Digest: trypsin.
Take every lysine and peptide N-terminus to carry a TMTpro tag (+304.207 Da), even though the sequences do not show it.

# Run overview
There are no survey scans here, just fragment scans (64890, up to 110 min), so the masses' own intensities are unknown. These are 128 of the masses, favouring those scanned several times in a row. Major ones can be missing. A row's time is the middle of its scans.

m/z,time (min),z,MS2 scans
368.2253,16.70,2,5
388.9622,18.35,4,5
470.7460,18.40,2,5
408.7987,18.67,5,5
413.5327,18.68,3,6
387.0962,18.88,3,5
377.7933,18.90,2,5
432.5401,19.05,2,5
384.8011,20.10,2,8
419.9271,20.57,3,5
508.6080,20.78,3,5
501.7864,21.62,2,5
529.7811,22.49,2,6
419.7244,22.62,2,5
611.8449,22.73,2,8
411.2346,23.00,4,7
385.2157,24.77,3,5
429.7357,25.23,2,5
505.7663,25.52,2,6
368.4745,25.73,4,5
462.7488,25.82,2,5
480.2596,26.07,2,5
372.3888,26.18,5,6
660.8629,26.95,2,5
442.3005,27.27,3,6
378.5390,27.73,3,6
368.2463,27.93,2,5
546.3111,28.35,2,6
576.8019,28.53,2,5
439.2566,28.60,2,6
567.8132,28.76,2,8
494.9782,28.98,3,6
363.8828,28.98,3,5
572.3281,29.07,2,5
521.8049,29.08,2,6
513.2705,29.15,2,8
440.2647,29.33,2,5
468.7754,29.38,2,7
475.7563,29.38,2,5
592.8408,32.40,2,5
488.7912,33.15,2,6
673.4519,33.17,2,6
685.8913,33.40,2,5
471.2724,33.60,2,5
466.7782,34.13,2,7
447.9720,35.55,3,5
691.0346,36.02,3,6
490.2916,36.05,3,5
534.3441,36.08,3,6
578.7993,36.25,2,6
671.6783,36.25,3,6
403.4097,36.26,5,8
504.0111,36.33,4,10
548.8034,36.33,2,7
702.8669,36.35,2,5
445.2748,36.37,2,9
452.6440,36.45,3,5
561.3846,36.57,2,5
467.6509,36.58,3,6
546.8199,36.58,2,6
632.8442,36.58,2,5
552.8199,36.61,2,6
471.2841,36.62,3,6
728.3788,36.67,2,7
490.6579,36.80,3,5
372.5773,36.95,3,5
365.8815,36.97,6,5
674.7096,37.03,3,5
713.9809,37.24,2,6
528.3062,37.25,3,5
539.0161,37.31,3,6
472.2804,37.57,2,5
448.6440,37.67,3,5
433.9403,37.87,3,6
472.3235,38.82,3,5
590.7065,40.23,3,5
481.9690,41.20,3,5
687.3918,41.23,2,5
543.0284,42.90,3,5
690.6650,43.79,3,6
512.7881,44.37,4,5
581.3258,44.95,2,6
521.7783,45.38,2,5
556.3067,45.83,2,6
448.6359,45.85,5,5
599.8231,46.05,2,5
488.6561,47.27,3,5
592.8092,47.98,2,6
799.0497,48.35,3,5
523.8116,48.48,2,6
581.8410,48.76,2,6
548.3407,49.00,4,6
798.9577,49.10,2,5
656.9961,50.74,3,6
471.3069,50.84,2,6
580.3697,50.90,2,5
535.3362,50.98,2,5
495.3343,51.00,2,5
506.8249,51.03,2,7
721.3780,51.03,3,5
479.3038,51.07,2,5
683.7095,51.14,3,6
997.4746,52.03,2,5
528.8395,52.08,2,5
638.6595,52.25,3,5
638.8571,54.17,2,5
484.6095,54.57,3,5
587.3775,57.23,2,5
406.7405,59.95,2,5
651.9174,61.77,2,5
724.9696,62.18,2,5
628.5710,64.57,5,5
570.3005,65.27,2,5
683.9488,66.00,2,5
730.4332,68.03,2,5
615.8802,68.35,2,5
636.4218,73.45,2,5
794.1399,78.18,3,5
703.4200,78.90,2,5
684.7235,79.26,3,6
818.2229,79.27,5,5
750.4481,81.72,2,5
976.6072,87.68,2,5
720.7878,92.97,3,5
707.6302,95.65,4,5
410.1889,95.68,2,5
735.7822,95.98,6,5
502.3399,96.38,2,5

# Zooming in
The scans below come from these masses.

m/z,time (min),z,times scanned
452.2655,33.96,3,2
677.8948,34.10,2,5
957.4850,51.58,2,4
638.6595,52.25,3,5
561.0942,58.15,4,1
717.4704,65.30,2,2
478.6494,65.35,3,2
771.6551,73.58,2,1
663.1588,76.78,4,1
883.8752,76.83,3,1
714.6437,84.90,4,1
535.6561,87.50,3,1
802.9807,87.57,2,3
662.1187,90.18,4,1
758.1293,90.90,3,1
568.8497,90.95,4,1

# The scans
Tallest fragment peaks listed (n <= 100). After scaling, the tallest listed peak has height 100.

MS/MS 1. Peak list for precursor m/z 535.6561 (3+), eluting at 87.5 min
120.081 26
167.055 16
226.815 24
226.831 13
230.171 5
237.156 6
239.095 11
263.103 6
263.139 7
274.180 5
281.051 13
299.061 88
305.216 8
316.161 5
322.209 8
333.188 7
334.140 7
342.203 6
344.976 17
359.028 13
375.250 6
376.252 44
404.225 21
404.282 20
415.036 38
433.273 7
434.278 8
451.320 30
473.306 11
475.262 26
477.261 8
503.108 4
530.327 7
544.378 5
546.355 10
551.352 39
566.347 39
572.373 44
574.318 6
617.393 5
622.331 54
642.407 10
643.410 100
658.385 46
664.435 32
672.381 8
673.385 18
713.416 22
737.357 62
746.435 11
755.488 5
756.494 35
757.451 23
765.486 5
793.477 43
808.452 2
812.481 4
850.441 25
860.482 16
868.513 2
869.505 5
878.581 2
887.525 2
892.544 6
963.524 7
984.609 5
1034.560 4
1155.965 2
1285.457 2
Annotated peaks: 451.320 -> y1+ +K, 566.347 -> y2+ +D, 713.416 -> y3+ +F, 812.481 -> y4+ +V, 404.282 -> b1+ +V, 551.352 -> b2+ +F, 664.435 -> b3+ +I, 793.477 -> b4+ +E, 892.544 -> b5+ +V, 765.486 -> a4+, 342.203 -> internal IEV, 120.081 -> imm F, 305.216 -> cleaved tag
Candidate: VFIEVFDK
Conf.: 0.99

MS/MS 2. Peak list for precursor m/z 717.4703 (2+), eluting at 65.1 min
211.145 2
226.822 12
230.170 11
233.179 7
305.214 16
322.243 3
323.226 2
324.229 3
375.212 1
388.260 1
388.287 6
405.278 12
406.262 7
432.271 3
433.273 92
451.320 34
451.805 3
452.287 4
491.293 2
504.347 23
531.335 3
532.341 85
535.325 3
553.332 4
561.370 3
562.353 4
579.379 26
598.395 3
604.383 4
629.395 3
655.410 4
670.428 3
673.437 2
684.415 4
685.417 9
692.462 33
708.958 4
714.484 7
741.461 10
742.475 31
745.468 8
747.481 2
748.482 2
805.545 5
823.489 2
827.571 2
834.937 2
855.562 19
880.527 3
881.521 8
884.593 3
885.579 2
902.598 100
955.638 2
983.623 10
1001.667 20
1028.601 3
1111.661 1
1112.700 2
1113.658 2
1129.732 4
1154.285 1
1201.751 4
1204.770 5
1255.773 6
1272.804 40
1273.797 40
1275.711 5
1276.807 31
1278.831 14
Annotated peaks: 451.320 -> y1+ +K, 579.379 -> y2+ +Q, 692.462 -> y3+ +L, 805.545 -> y4+ +I, 902.598 -> y5+ +P, 451.805 -> y5++, 1001.667 -> y6+ +V, 433.273 -> b1+ +Q, 532.341 -> b2+ +V, 629.395 -> b3+ +P, 742.475 -> b4+ +I, 855.562 -> b5+ +L, 983.623 -> b6+ +Q, 561.370 -> y2-H2O+, 562.353 -> y2-NH3+, 885.579 -> y5-NH3+, 405.278 -> a1+, 504.347 -> a2+, 714.484 -> a4+, 827.571 -> a5+, 708.958 -> precursor-NH3++, 211.145 -> internal PI, 324.229 -> internal PIL, 452.287 -> internal PILQ, 305.214 -> cleaved tag
Candidate: QVPILQK
Conf.: 0.99

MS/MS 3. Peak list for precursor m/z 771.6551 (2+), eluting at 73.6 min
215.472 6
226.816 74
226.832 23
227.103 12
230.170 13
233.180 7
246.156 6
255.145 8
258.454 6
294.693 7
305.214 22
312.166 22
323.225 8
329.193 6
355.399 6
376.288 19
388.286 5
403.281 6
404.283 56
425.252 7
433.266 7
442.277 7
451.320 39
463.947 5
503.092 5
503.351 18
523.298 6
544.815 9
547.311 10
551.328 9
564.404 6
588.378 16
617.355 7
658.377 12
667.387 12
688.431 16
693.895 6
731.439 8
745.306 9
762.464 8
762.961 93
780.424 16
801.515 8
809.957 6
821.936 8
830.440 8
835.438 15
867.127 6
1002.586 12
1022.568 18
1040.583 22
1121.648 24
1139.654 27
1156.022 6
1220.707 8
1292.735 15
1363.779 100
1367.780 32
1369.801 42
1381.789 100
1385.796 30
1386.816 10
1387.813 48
Annotated peaks: none made
Candidate: no reliable match

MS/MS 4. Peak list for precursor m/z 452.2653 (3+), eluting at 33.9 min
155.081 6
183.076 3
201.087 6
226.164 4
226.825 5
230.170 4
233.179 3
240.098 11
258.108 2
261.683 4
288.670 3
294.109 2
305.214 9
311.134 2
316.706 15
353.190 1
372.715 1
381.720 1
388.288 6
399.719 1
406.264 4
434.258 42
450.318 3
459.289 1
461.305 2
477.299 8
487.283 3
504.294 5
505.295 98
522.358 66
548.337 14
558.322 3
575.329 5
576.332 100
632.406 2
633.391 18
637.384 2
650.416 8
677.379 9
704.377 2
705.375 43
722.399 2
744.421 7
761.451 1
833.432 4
Annotated peaks: 226.164 -> y1++ +K, 522.358 -> y2+ +A, 261.683 -> y2++, 650.416 -> y3+ +Q, 434.258 -> b1+ +E, 505.295 -> b2+ +A, 576.332 -> b3+ +A, 705.375 -> b4+ +E, 833.432 -> b5+ +Q, 632.406 -> y3-H2O+, 633.391 -> y3-NH3+, 761.451 -> y4-H2O+, 381.720 -> y4-NH3++, 487.283 -> b2-H2O+, 558.322 -> b3-H2O+, 406.264 -> a1+, 477.299 -> a2+, 548.337 -> a3+, 677.379 -> a4+, 183.076 -> internal AE-H2O, 201.087 -> internal AE, 240.098 -> internal EQ-H2O, 258.108 -> internal EQ, 305.214 -> cleaved tag
Candidate: EAAEQAK
Conf.: 0.99

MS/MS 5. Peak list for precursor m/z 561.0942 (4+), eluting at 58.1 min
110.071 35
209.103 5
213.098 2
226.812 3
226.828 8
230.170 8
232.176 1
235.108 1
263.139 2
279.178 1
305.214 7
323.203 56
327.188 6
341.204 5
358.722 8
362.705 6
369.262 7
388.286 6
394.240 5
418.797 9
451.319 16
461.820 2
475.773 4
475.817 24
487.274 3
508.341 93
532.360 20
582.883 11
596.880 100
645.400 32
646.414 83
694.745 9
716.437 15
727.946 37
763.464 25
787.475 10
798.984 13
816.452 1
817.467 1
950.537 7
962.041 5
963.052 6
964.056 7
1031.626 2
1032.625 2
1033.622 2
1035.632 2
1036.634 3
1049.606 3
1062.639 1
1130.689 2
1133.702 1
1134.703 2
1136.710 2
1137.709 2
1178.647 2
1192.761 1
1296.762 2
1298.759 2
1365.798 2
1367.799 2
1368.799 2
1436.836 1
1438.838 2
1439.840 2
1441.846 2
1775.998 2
Annotated peaks: 451.319 -> y1+ +K, 508.341 -> y2+ +G, 645.400 -> y3+ +H, 323.203 -> y3++, 716.437 -> y4+ +A, 358.722 -> y4++, 787.475 -> y5+ +A, 394.240 -> y5++, 950.537 -> y6+ +Y, 475.773 -> y6++, 1049.606 -> y7+ +V, 1178.647 -> y8+ +E, 369.262 -> b1++ +K, 418.797 -> b2++ +V, 475.817 -> b3++ +N, 532.360 -> b4++ +L, 1192.761 -> b5+ +E, 596.880 -> b5++, 646.414 -> b6++ +V, 727.946 -> b7++ +Y, 763.464 -> b8++ +A, 798.984 -> b9++ +A, 209.103 -> internal AH, 235.108 -> internal YA, 263.139 -> internal VY, 110.071 -> imm H, 305.214 -> cleaved tag
Candidate: KVNLEVYAAHGK
Conf.: 0.99

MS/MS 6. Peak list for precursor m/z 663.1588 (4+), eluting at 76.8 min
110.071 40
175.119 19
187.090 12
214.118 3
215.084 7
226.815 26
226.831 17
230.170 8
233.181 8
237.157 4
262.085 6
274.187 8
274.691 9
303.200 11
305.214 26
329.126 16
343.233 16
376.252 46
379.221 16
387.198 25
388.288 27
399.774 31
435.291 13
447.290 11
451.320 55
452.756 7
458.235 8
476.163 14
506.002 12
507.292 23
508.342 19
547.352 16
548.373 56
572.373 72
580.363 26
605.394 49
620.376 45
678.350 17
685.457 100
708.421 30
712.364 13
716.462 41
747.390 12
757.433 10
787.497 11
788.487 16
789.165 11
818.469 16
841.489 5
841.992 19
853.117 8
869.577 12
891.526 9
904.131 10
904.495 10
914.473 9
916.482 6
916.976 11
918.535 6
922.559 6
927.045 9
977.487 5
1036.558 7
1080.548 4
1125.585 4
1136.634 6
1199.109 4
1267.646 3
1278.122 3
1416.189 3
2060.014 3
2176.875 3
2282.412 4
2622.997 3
Annotated peaks: 451.320 -> y1+ +K, 580.363 -> y2+ +E, 708.421 -> y3+ +Q, 1036.558 -> y6+ +DNV, 841.489 -> y9++ +NKV, 376.252 -> b1+ +A, 572.373 -> b3+ +PV, 685.457 -> b4+ +I, 869.577 -> b6+ +LA, 452.756 -> y5-NH3++, 305.214 -> cleaved tag
Candidate: APVILAVNKVDNVQEK
Conf.: 0.99

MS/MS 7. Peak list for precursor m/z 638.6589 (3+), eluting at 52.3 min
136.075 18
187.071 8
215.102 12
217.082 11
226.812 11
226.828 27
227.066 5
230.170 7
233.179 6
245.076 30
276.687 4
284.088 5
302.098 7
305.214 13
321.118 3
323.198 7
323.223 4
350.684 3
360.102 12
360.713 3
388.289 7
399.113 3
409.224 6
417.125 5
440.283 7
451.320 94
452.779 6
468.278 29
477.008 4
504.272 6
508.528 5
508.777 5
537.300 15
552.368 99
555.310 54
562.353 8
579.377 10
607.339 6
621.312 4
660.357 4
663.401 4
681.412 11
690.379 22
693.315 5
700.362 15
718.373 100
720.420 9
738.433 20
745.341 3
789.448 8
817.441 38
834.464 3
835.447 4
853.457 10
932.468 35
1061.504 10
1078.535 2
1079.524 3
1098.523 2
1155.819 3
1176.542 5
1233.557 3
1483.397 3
Annotated peaks: 451.320 -> y1+ +K, 552.368 -> y2+ +T, 276.687 -> y2++, 681.412 -> y3+ +E, 738.433 -> y4+ +G, 853.457 -> y5+ +N(deam), 468.278 -> b1+ +Y, 555.310 -> b2+ +S, 718.373 -> b3+ +Y, 817.441 -> b4+ +V, 932.468 -> b5+ +D, 1061.504 -> b6+ +E, 1176.542 -> b7+ +N(deam), 1233.557 -> b8+ +G, 663.401 -> y3-H2O+, 720.420 -> y4-H2O+, 360.713 -> y4-H2O++, 835.447 -> y5-H2O+, 1079.524 -> y7-H2O+, 537.300 -> b2-H2O+, 700.362 -> b3-H2O+, 440.283 -> a1+, 690.379 -> a3+, 789.448 -> a4+, 187.071 -> internal GE, 215.102 -> internal VD, 217.082 -> internal DE-CO, 227.066 -> internal DE-H2O, 245.076 -> internal DE, 284.088 -> internal EN(deam)G-H2O, 302.098 -> internal EN(deam)G, 360.102 -> internal DEN(deam), 417.125 -> internal DEN(deam)G, 136.075 -> imm Y, 305.214 -> cleaved tag
Candidate: YSYVDEN(deam)GETK
Conf.: 0.99

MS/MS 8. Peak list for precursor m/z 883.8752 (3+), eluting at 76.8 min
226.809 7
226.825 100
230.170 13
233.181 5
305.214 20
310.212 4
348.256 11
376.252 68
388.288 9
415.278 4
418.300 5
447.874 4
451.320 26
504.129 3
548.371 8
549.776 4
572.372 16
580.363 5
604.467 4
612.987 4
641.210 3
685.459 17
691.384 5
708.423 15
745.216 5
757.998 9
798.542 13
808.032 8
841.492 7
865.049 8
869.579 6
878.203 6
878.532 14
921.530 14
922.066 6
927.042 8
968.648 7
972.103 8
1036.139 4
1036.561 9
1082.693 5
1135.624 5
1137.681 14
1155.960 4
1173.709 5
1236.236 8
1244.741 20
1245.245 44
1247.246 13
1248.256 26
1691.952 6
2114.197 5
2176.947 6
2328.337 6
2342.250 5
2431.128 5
Same neutral mass as scan 6, in a different charge state and at about the same time. Shared peaks include scan 6's b3+, b4+, b6+, y1+, y2+, y3+, y6+ and y9++.
Annotated peaks: 451.320 -> y1+ +K, 580.363 -> y2+ +E, 708.423 -> y3+ +Q, 921.530 -> y5+ +NV, 1036.561 -> y6+ +D, 1135.624 -> y7+ +V, 841.492 -> y9++ +NK, 1137.681 -> y15++, 376.252 -> b1+ +A, 572.372 -> b3+ +PV, 685.459 -> b4+ +I, 798.542 -> b5+ +L, 869.579 -> b6+ +A, 968.648 -> b7+ +V, 1082.693 -> b8+ +N, 757.998 -> b9++ +K, 865.049 -> b11++ +VD, 922.066 -> b12++ +N, 348.256 -> a1+, 878.203 -> precursor-NH3+++, 310.212 -> internal PVI, 305.214 -> cleaved tag, 878.532 -> precursor-NH3+++ 13C
Candidate: APVILAVNKVDNVQEK
Conf.: 0.99

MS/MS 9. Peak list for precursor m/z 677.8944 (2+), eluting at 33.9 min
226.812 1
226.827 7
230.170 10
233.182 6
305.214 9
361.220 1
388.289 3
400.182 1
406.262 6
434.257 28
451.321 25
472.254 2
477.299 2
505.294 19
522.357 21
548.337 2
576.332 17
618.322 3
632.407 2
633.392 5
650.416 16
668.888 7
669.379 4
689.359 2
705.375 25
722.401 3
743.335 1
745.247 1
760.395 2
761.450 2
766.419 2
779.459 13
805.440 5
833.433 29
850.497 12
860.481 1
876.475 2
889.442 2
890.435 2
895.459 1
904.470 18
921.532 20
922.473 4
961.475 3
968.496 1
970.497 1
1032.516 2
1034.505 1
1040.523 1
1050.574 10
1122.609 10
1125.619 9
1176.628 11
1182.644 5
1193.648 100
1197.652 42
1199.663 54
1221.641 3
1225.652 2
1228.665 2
The same neutral mass as scan 4, at another charge and at about the same time. Recurring here: that scan's b1+, b2+, b3+, b4+, b5+, y2+ and y3+.
Annotated peaks: 451.321 -> y1+ +K, 522.357 -> y2+ +A, 650.416 -> y3+ +Q, 779.459 -> y4+ +E, 850.497 -> y5+ +A, 921.532 -> y6+ +A, 434.257 -> b1+ +E, 505.294 -> b2+ +A, 576.332 -> b3+ +A, 705.375 -> b4+ +E, 833.433 -> b5+ +Q, 904.470 -> b6+ +A, 632.407 -> y3-H2O+, 633.392 -> y3-NH3+, 761.450 -> y4-H2O+, 406.262 -> a1+, 477.299 -> a2+, 548.337 -> a3+, 805.440 -> a5+, 876.475 -> a6+, 668.888 -> precursor-H2O++, 669.379 -> precursor-NH3++, 400.182 -> internal AAEQ, 305.214 -> cleaved tag
Candidate: EAAEQAK
Conf.: 0.99

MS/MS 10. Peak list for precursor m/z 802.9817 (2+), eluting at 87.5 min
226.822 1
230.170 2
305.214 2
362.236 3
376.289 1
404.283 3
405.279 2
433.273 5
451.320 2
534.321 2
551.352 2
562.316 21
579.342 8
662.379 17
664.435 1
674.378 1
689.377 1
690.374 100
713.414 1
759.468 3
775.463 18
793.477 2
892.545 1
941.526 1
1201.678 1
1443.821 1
The same neutral mass as scan 1, at another charge and at about the same time. The peaks in common include scan 1's b1+, b2+, b3+, b4+, b5+, y1+ and y3+.
Annotated peaks: 451.320 -> y1+ +K, 713.414 -> y3+ +FD, 941.526 -> y5+ +EV, 1201.678 -> y7+ +FI, 404.283 -> b1+ +V, 551.352 -> b2+ +F, 664.435 -> b3+ +I, 793.477 -> b4+ +E, 892.545 -> b5+ +V, 775.463 -> b4-H2O+, 376.289 -> a1+, 305.214 -> cleaved tag
Candidate: VFIEVFDK
Conf.: 0.99

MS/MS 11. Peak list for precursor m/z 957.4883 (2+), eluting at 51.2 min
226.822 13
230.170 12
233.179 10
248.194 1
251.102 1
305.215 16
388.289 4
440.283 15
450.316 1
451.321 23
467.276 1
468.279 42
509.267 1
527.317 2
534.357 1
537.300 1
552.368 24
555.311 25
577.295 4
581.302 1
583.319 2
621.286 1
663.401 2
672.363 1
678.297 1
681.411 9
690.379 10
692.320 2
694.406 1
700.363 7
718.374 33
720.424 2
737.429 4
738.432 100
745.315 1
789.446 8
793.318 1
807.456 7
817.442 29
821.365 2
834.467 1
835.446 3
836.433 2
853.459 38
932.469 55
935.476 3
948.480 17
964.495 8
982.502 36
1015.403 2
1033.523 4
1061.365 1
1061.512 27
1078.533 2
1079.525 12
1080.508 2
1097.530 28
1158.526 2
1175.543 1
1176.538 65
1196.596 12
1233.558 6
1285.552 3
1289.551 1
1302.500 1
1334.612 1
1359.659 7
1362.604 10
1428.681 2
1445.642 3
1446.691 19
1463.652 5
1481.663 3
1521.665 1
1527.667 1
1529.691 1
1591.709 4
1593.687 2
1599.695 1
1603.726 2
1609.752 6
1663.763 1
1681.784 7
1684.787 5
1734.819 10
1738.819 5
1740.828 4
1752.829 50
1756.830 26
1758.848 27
Same neutral mass as scan 7, in a different charge state. The peaks in common include that scan's b6+, b7+, b8+, y1+, y2+, y3+, y4+ and y5+.
Annotated peaks: 451.321 -> y1+ +K, 552.368 -> y2+ +T, 681.411 -> y3+ +E, 738.432 -> y4+ +G, 853.459 -> y5+ +N(deam), 982.502 -> y6+ +E, 1097.530 -> y7+ +D, 1196.596 -> y8+ +V, 1359.659 -> y9+ +Y, 1446.691 -> y10+ +S, 468.279 -> b1+ +Y, 555.311 -> b2+ +S, 718.374 -> b3+ +Y, 817.442 -> b4+ +V, 932.469 -> b5+ +D, 1061.512 -> b6+ +E, 1176.538 -> b7+ +N(deam), 1233.558 -> b8+ +G, 1362.604 -> b9+ +E, 1463.652 -> b10+ +T, 534.357 -> y2-H2O+, 663.401 -> y3-H2O+, 720.424 -> y4-H2O+, 835.446 -> y5-H2O+, 836.433 -> y5-NH3+, 964.495 -> y6-H2O+, 1079.525 -> y7-H2O+, 1080.508 -> y7-NH3+, 1428.681 -> y10-H2O+, 537.300 -> b2-H2O+, 700.363 -> b3-H2O+, 1158.526 -> b7-H2O+, 1445.642 -> b10-H2O+, 440.283 -> a1+, 527.317 -> a2+, 690.379 -> a3+, 789.446 -> a4+, 1033.523 -> a6+, 1334.612 -> a9+, 948.480 -> precursor-H2O++, 251.102 -> internal SY, 305.215 -> cleaved tag
Candidate: YSYVDEN(deam)GETK
Conf.: 0.99

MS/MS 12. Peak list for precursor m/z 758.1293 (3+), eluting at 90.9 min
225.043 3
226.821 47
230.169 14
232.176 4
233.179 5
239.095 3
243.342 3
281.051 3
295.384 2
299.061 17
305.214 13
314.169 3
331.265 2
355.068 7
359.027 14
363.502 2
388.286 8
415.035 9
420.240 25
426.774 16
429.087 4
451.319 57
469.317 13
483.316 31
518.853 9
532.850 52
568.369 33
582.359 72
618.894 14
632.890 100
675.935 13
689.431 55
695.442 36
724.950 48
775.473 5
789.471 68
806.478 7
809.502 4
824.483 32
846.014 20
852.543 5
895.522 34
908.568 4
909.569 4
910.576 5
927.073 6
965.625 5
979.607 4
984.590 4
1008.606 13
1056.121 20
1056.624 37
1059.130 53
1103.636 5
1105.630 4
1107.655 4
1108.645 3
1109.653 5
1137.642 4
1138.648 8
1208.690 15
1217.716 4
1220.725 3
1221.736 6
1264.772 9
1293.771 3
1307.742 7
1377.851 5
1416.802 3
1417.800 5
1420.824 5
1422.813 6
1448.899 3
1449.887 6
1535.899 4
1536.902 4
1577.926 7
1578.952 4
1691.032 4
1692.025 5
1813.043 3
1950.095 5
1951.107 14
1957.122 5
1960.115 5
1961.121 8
Annotated peaks: 451.319 -> y1+ +K, 582.359 -> y2+ +M, 695.442 -> y3+ +L, 824.483 -> y4+ +E, 895.522 -> y5+ +A, 1008.606 -> y6+ +L, 1137.642 -> y7+ +E, 1208.690 -> y8+ +A, 1307.742 -> y9+ +V, 1420.824 -> y10+ +I, 927.073 -> y11++ +K, 420.240 -> b1+ +D, 852.543 -> b2+ +K, 426.774 -> b2++, 965.625 -> b3+ +I, 483.316 -> b3++, 532.850 -> b4++ +V, 568.369 -> b5++ +A, 1264.772 -> b6+ +E, 632.890 -> b6++, 1377.851 -> b7+ +L, 689.431 -> b7++, 1448.899 -> b8+ +A, 724.950 -> b8++, 1577.926 -> b9+ +E, 789.471 -> b9++, 1691.032 -> b10+ +L, 846.014 -> b10++, 806.478 -> y4-H2O+, 314.169 -> internal AEL, 305.214 -> cleaved tag, 1692.025 -> b10+ 13C
Candidate: DKIVAELAELMK
Conf.: 0.99

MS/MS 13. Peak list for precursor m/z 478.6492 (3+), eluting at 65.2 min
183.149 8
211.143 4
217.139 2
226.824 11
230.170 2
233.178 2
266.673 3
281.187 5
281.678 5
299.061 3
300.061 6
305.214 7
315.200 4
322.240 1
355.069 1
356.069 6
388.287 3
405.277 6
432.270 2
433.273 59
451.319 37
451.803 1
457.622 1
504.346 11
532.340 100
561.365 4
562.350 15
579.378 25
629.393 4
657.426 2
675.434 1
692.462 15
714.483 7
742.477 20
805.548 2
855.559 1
The same neutral mass as scan 2, at another charge and at about the same time. Shared peaks include scan 2's b3+, b4+, b5+, y1+, y2+, y3+, y4+ and y5++.
Annotated peaks: 451.319 -> y1+ +K, 579.378 -> y2+ +Q, 692.462 -> y3+ +L, 805.548 -> y4+ +I, 451.803 -> y5++ +P, 433.273 -> b1+ +Q, 532.340 -> b2+ +V, 629.393 -> b3+ +P, 742.477 -> b4+ +I, 855.559 -> b5+ +L, 561.365 -> y2-H2O+, 562.350 -> y2-NH3+, 281.678 -> y2-NH3++, 675.434 -> y3-NH3+, 405.277 -> a1+, 504.346 -> a2+, 714.483 -> a4+, 183.149 -> internal PI-CO, 211.143 -> internal PI, 305.214 -> cleaved tag
Candidate: QVPILQK
Conf.: 0.99

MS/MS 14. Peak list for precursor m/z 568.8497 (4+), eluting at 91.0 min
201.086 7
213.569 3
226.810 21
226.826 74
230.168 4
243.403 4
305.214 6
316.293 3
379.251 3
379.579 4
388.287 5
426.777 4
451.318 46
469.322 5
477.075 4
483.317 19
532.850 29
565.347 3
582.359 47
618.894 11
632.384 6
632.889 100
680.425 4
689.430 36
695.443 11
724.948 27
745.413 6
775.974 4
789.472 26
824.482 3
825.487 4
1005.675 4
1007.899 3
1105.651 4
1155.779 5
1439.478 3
Same neutral mass as scan 12, at another charge and at about the same time. Shared peaks include that scan's b6++, b7++, b8++, b9++, y1+, y2+, y3+ and y4+.
Annotated peaks: 451.318 -> y1+ +K, 582.359 -> y2+ +M, 695.443 -> y3+ +L, 824.482 -> y4+ +E, 426.777 -> b2++ +DK, 483.317 -> b3++ +I, 532.850 -> b4++ +V, 632.889 -> b6++ +AE, 689.430 -> b7++ +L, 724.948 -> b8++ +A, 789.472 -> b9++ +E, 680.425 -> b7-H2O++, 201.086 -> internal AE, 305.214 -> cleaved tag
Candidate: DKIVAELAELMK
Conf.: 0.99

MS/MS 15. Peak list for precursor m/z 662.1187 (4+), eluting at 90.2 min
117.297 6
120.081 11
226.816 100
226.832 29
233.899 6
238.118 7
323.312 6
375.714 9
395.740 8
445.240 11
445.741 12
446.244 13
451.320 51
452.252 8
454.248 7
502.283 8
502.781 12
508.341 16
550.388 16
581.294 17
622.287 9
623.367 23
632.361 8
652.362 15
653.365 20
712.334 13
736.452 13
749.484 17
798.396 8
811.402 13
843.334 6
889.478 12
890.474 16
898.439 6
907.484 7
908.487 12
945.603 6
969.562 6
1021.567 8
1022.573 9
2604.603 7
Annotated peaks: 451.320 -> y1+ +K, 550.388 -> y2+ +V, 749.484 -> y4+ +AQ, 945.603 -> y6+ +PV, 452.252 -> b1+ +M(ox), 581.294 -> b2+ +E, 712.334 -> b3+ +M, 811.402 -> b4+ +V, 898.439 -> b5+ +S, 120.081 -> imm F
Candidate: M(ox)EMVSFSELVLNPVAQVK
Conf.: 0.99

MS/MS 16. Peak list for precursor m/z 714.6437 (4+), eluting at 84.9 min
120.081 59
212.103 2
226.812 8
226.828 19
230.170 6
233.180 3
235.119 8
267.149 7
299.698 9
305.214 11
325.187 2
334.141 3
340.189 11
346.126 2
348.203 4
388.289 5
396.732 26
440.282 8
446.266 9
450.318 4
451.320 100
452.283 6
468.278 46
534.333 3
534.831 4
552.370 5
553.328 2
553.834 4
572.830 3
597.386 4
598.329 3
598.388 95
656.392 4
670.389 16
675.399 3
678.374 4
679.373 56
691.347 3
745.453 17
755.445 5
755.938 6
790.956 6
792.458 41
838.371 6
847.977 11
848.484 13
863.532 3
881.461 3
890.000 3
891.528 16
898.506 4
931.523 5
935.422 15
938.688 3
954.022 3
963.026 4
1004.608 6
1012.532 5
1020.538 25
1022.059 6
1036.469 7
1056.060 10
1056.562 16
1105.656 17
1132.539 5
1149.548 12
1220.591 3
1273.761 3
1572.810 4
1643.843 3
Annotated peaks: 451.320 -> y1+ +K, 598.388 -> y2+ +F, 299.698 -> y2++, 745.453 -> y3+ +F, 931.523 -> y5+ +DA, 468.278 -> b1+ +Y, 679.373 -> b3+ +PN, 792.458 -> b4+ +L, 891.528 -> b5+ +V, 1004.608 -> b6+ +L, 1105.656 -> b7+ +T, 670.389 -> b9++ +PH, 755.445 -> b11++ +IG, 790.956 -> b12++ +A, 847.977 -> b13++ +N, 898.506 -> b14++ +T, 963.026 -> b15++ +E, 1020.538 -> b16++ +D, 1056.060 -> b17++ +A, 954.022 -> b15-H2O++, 440.282 -> a1+, 863.532 -> a5+, 212.103 -> internal PN, 235.119 -> internal PH, 325.187 -> internal PNL, 334.141 -> internal DAF, 346.126 -> internal TED, 348.203 -> internal PHI, 120.081 -> imm F, 305.214 -> cleaved tag, 848.484 -> b13++ 13C, 1056.562 -> b17++ 13C
Candidate: YPNLVLTPHIGANTEDAFFK
Conf.: 0.99

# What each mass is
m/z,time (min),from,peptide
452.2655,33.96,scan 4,EAAEQAK
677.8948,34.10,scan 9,EAAEQAK
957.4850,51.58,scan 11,YSYVDEN(deam)GETK
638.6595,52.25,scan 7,YSYVDEN(deam)GETK
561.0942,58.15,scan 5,KVNLEVYAAHGK
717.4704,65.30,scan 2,QVPILQK
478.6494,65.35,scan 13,QVPILQK
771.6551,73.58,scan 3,not assigned
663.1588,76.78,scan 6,APVILAVNKVDNVQEK
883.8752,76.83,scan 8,APVILAVNKVDNVQEK
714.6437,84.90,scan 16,YPNLVLTPHIGANTEDAFFK
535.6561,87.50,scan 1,VFIEVFDK
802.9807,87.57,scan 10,VFIEVFDK
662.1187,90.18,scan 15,M(ox)EMVSFSELVLNPVAQVK
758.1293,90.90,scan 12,DKIVAELAELMK
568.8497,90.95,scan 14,DKIVAELAELMK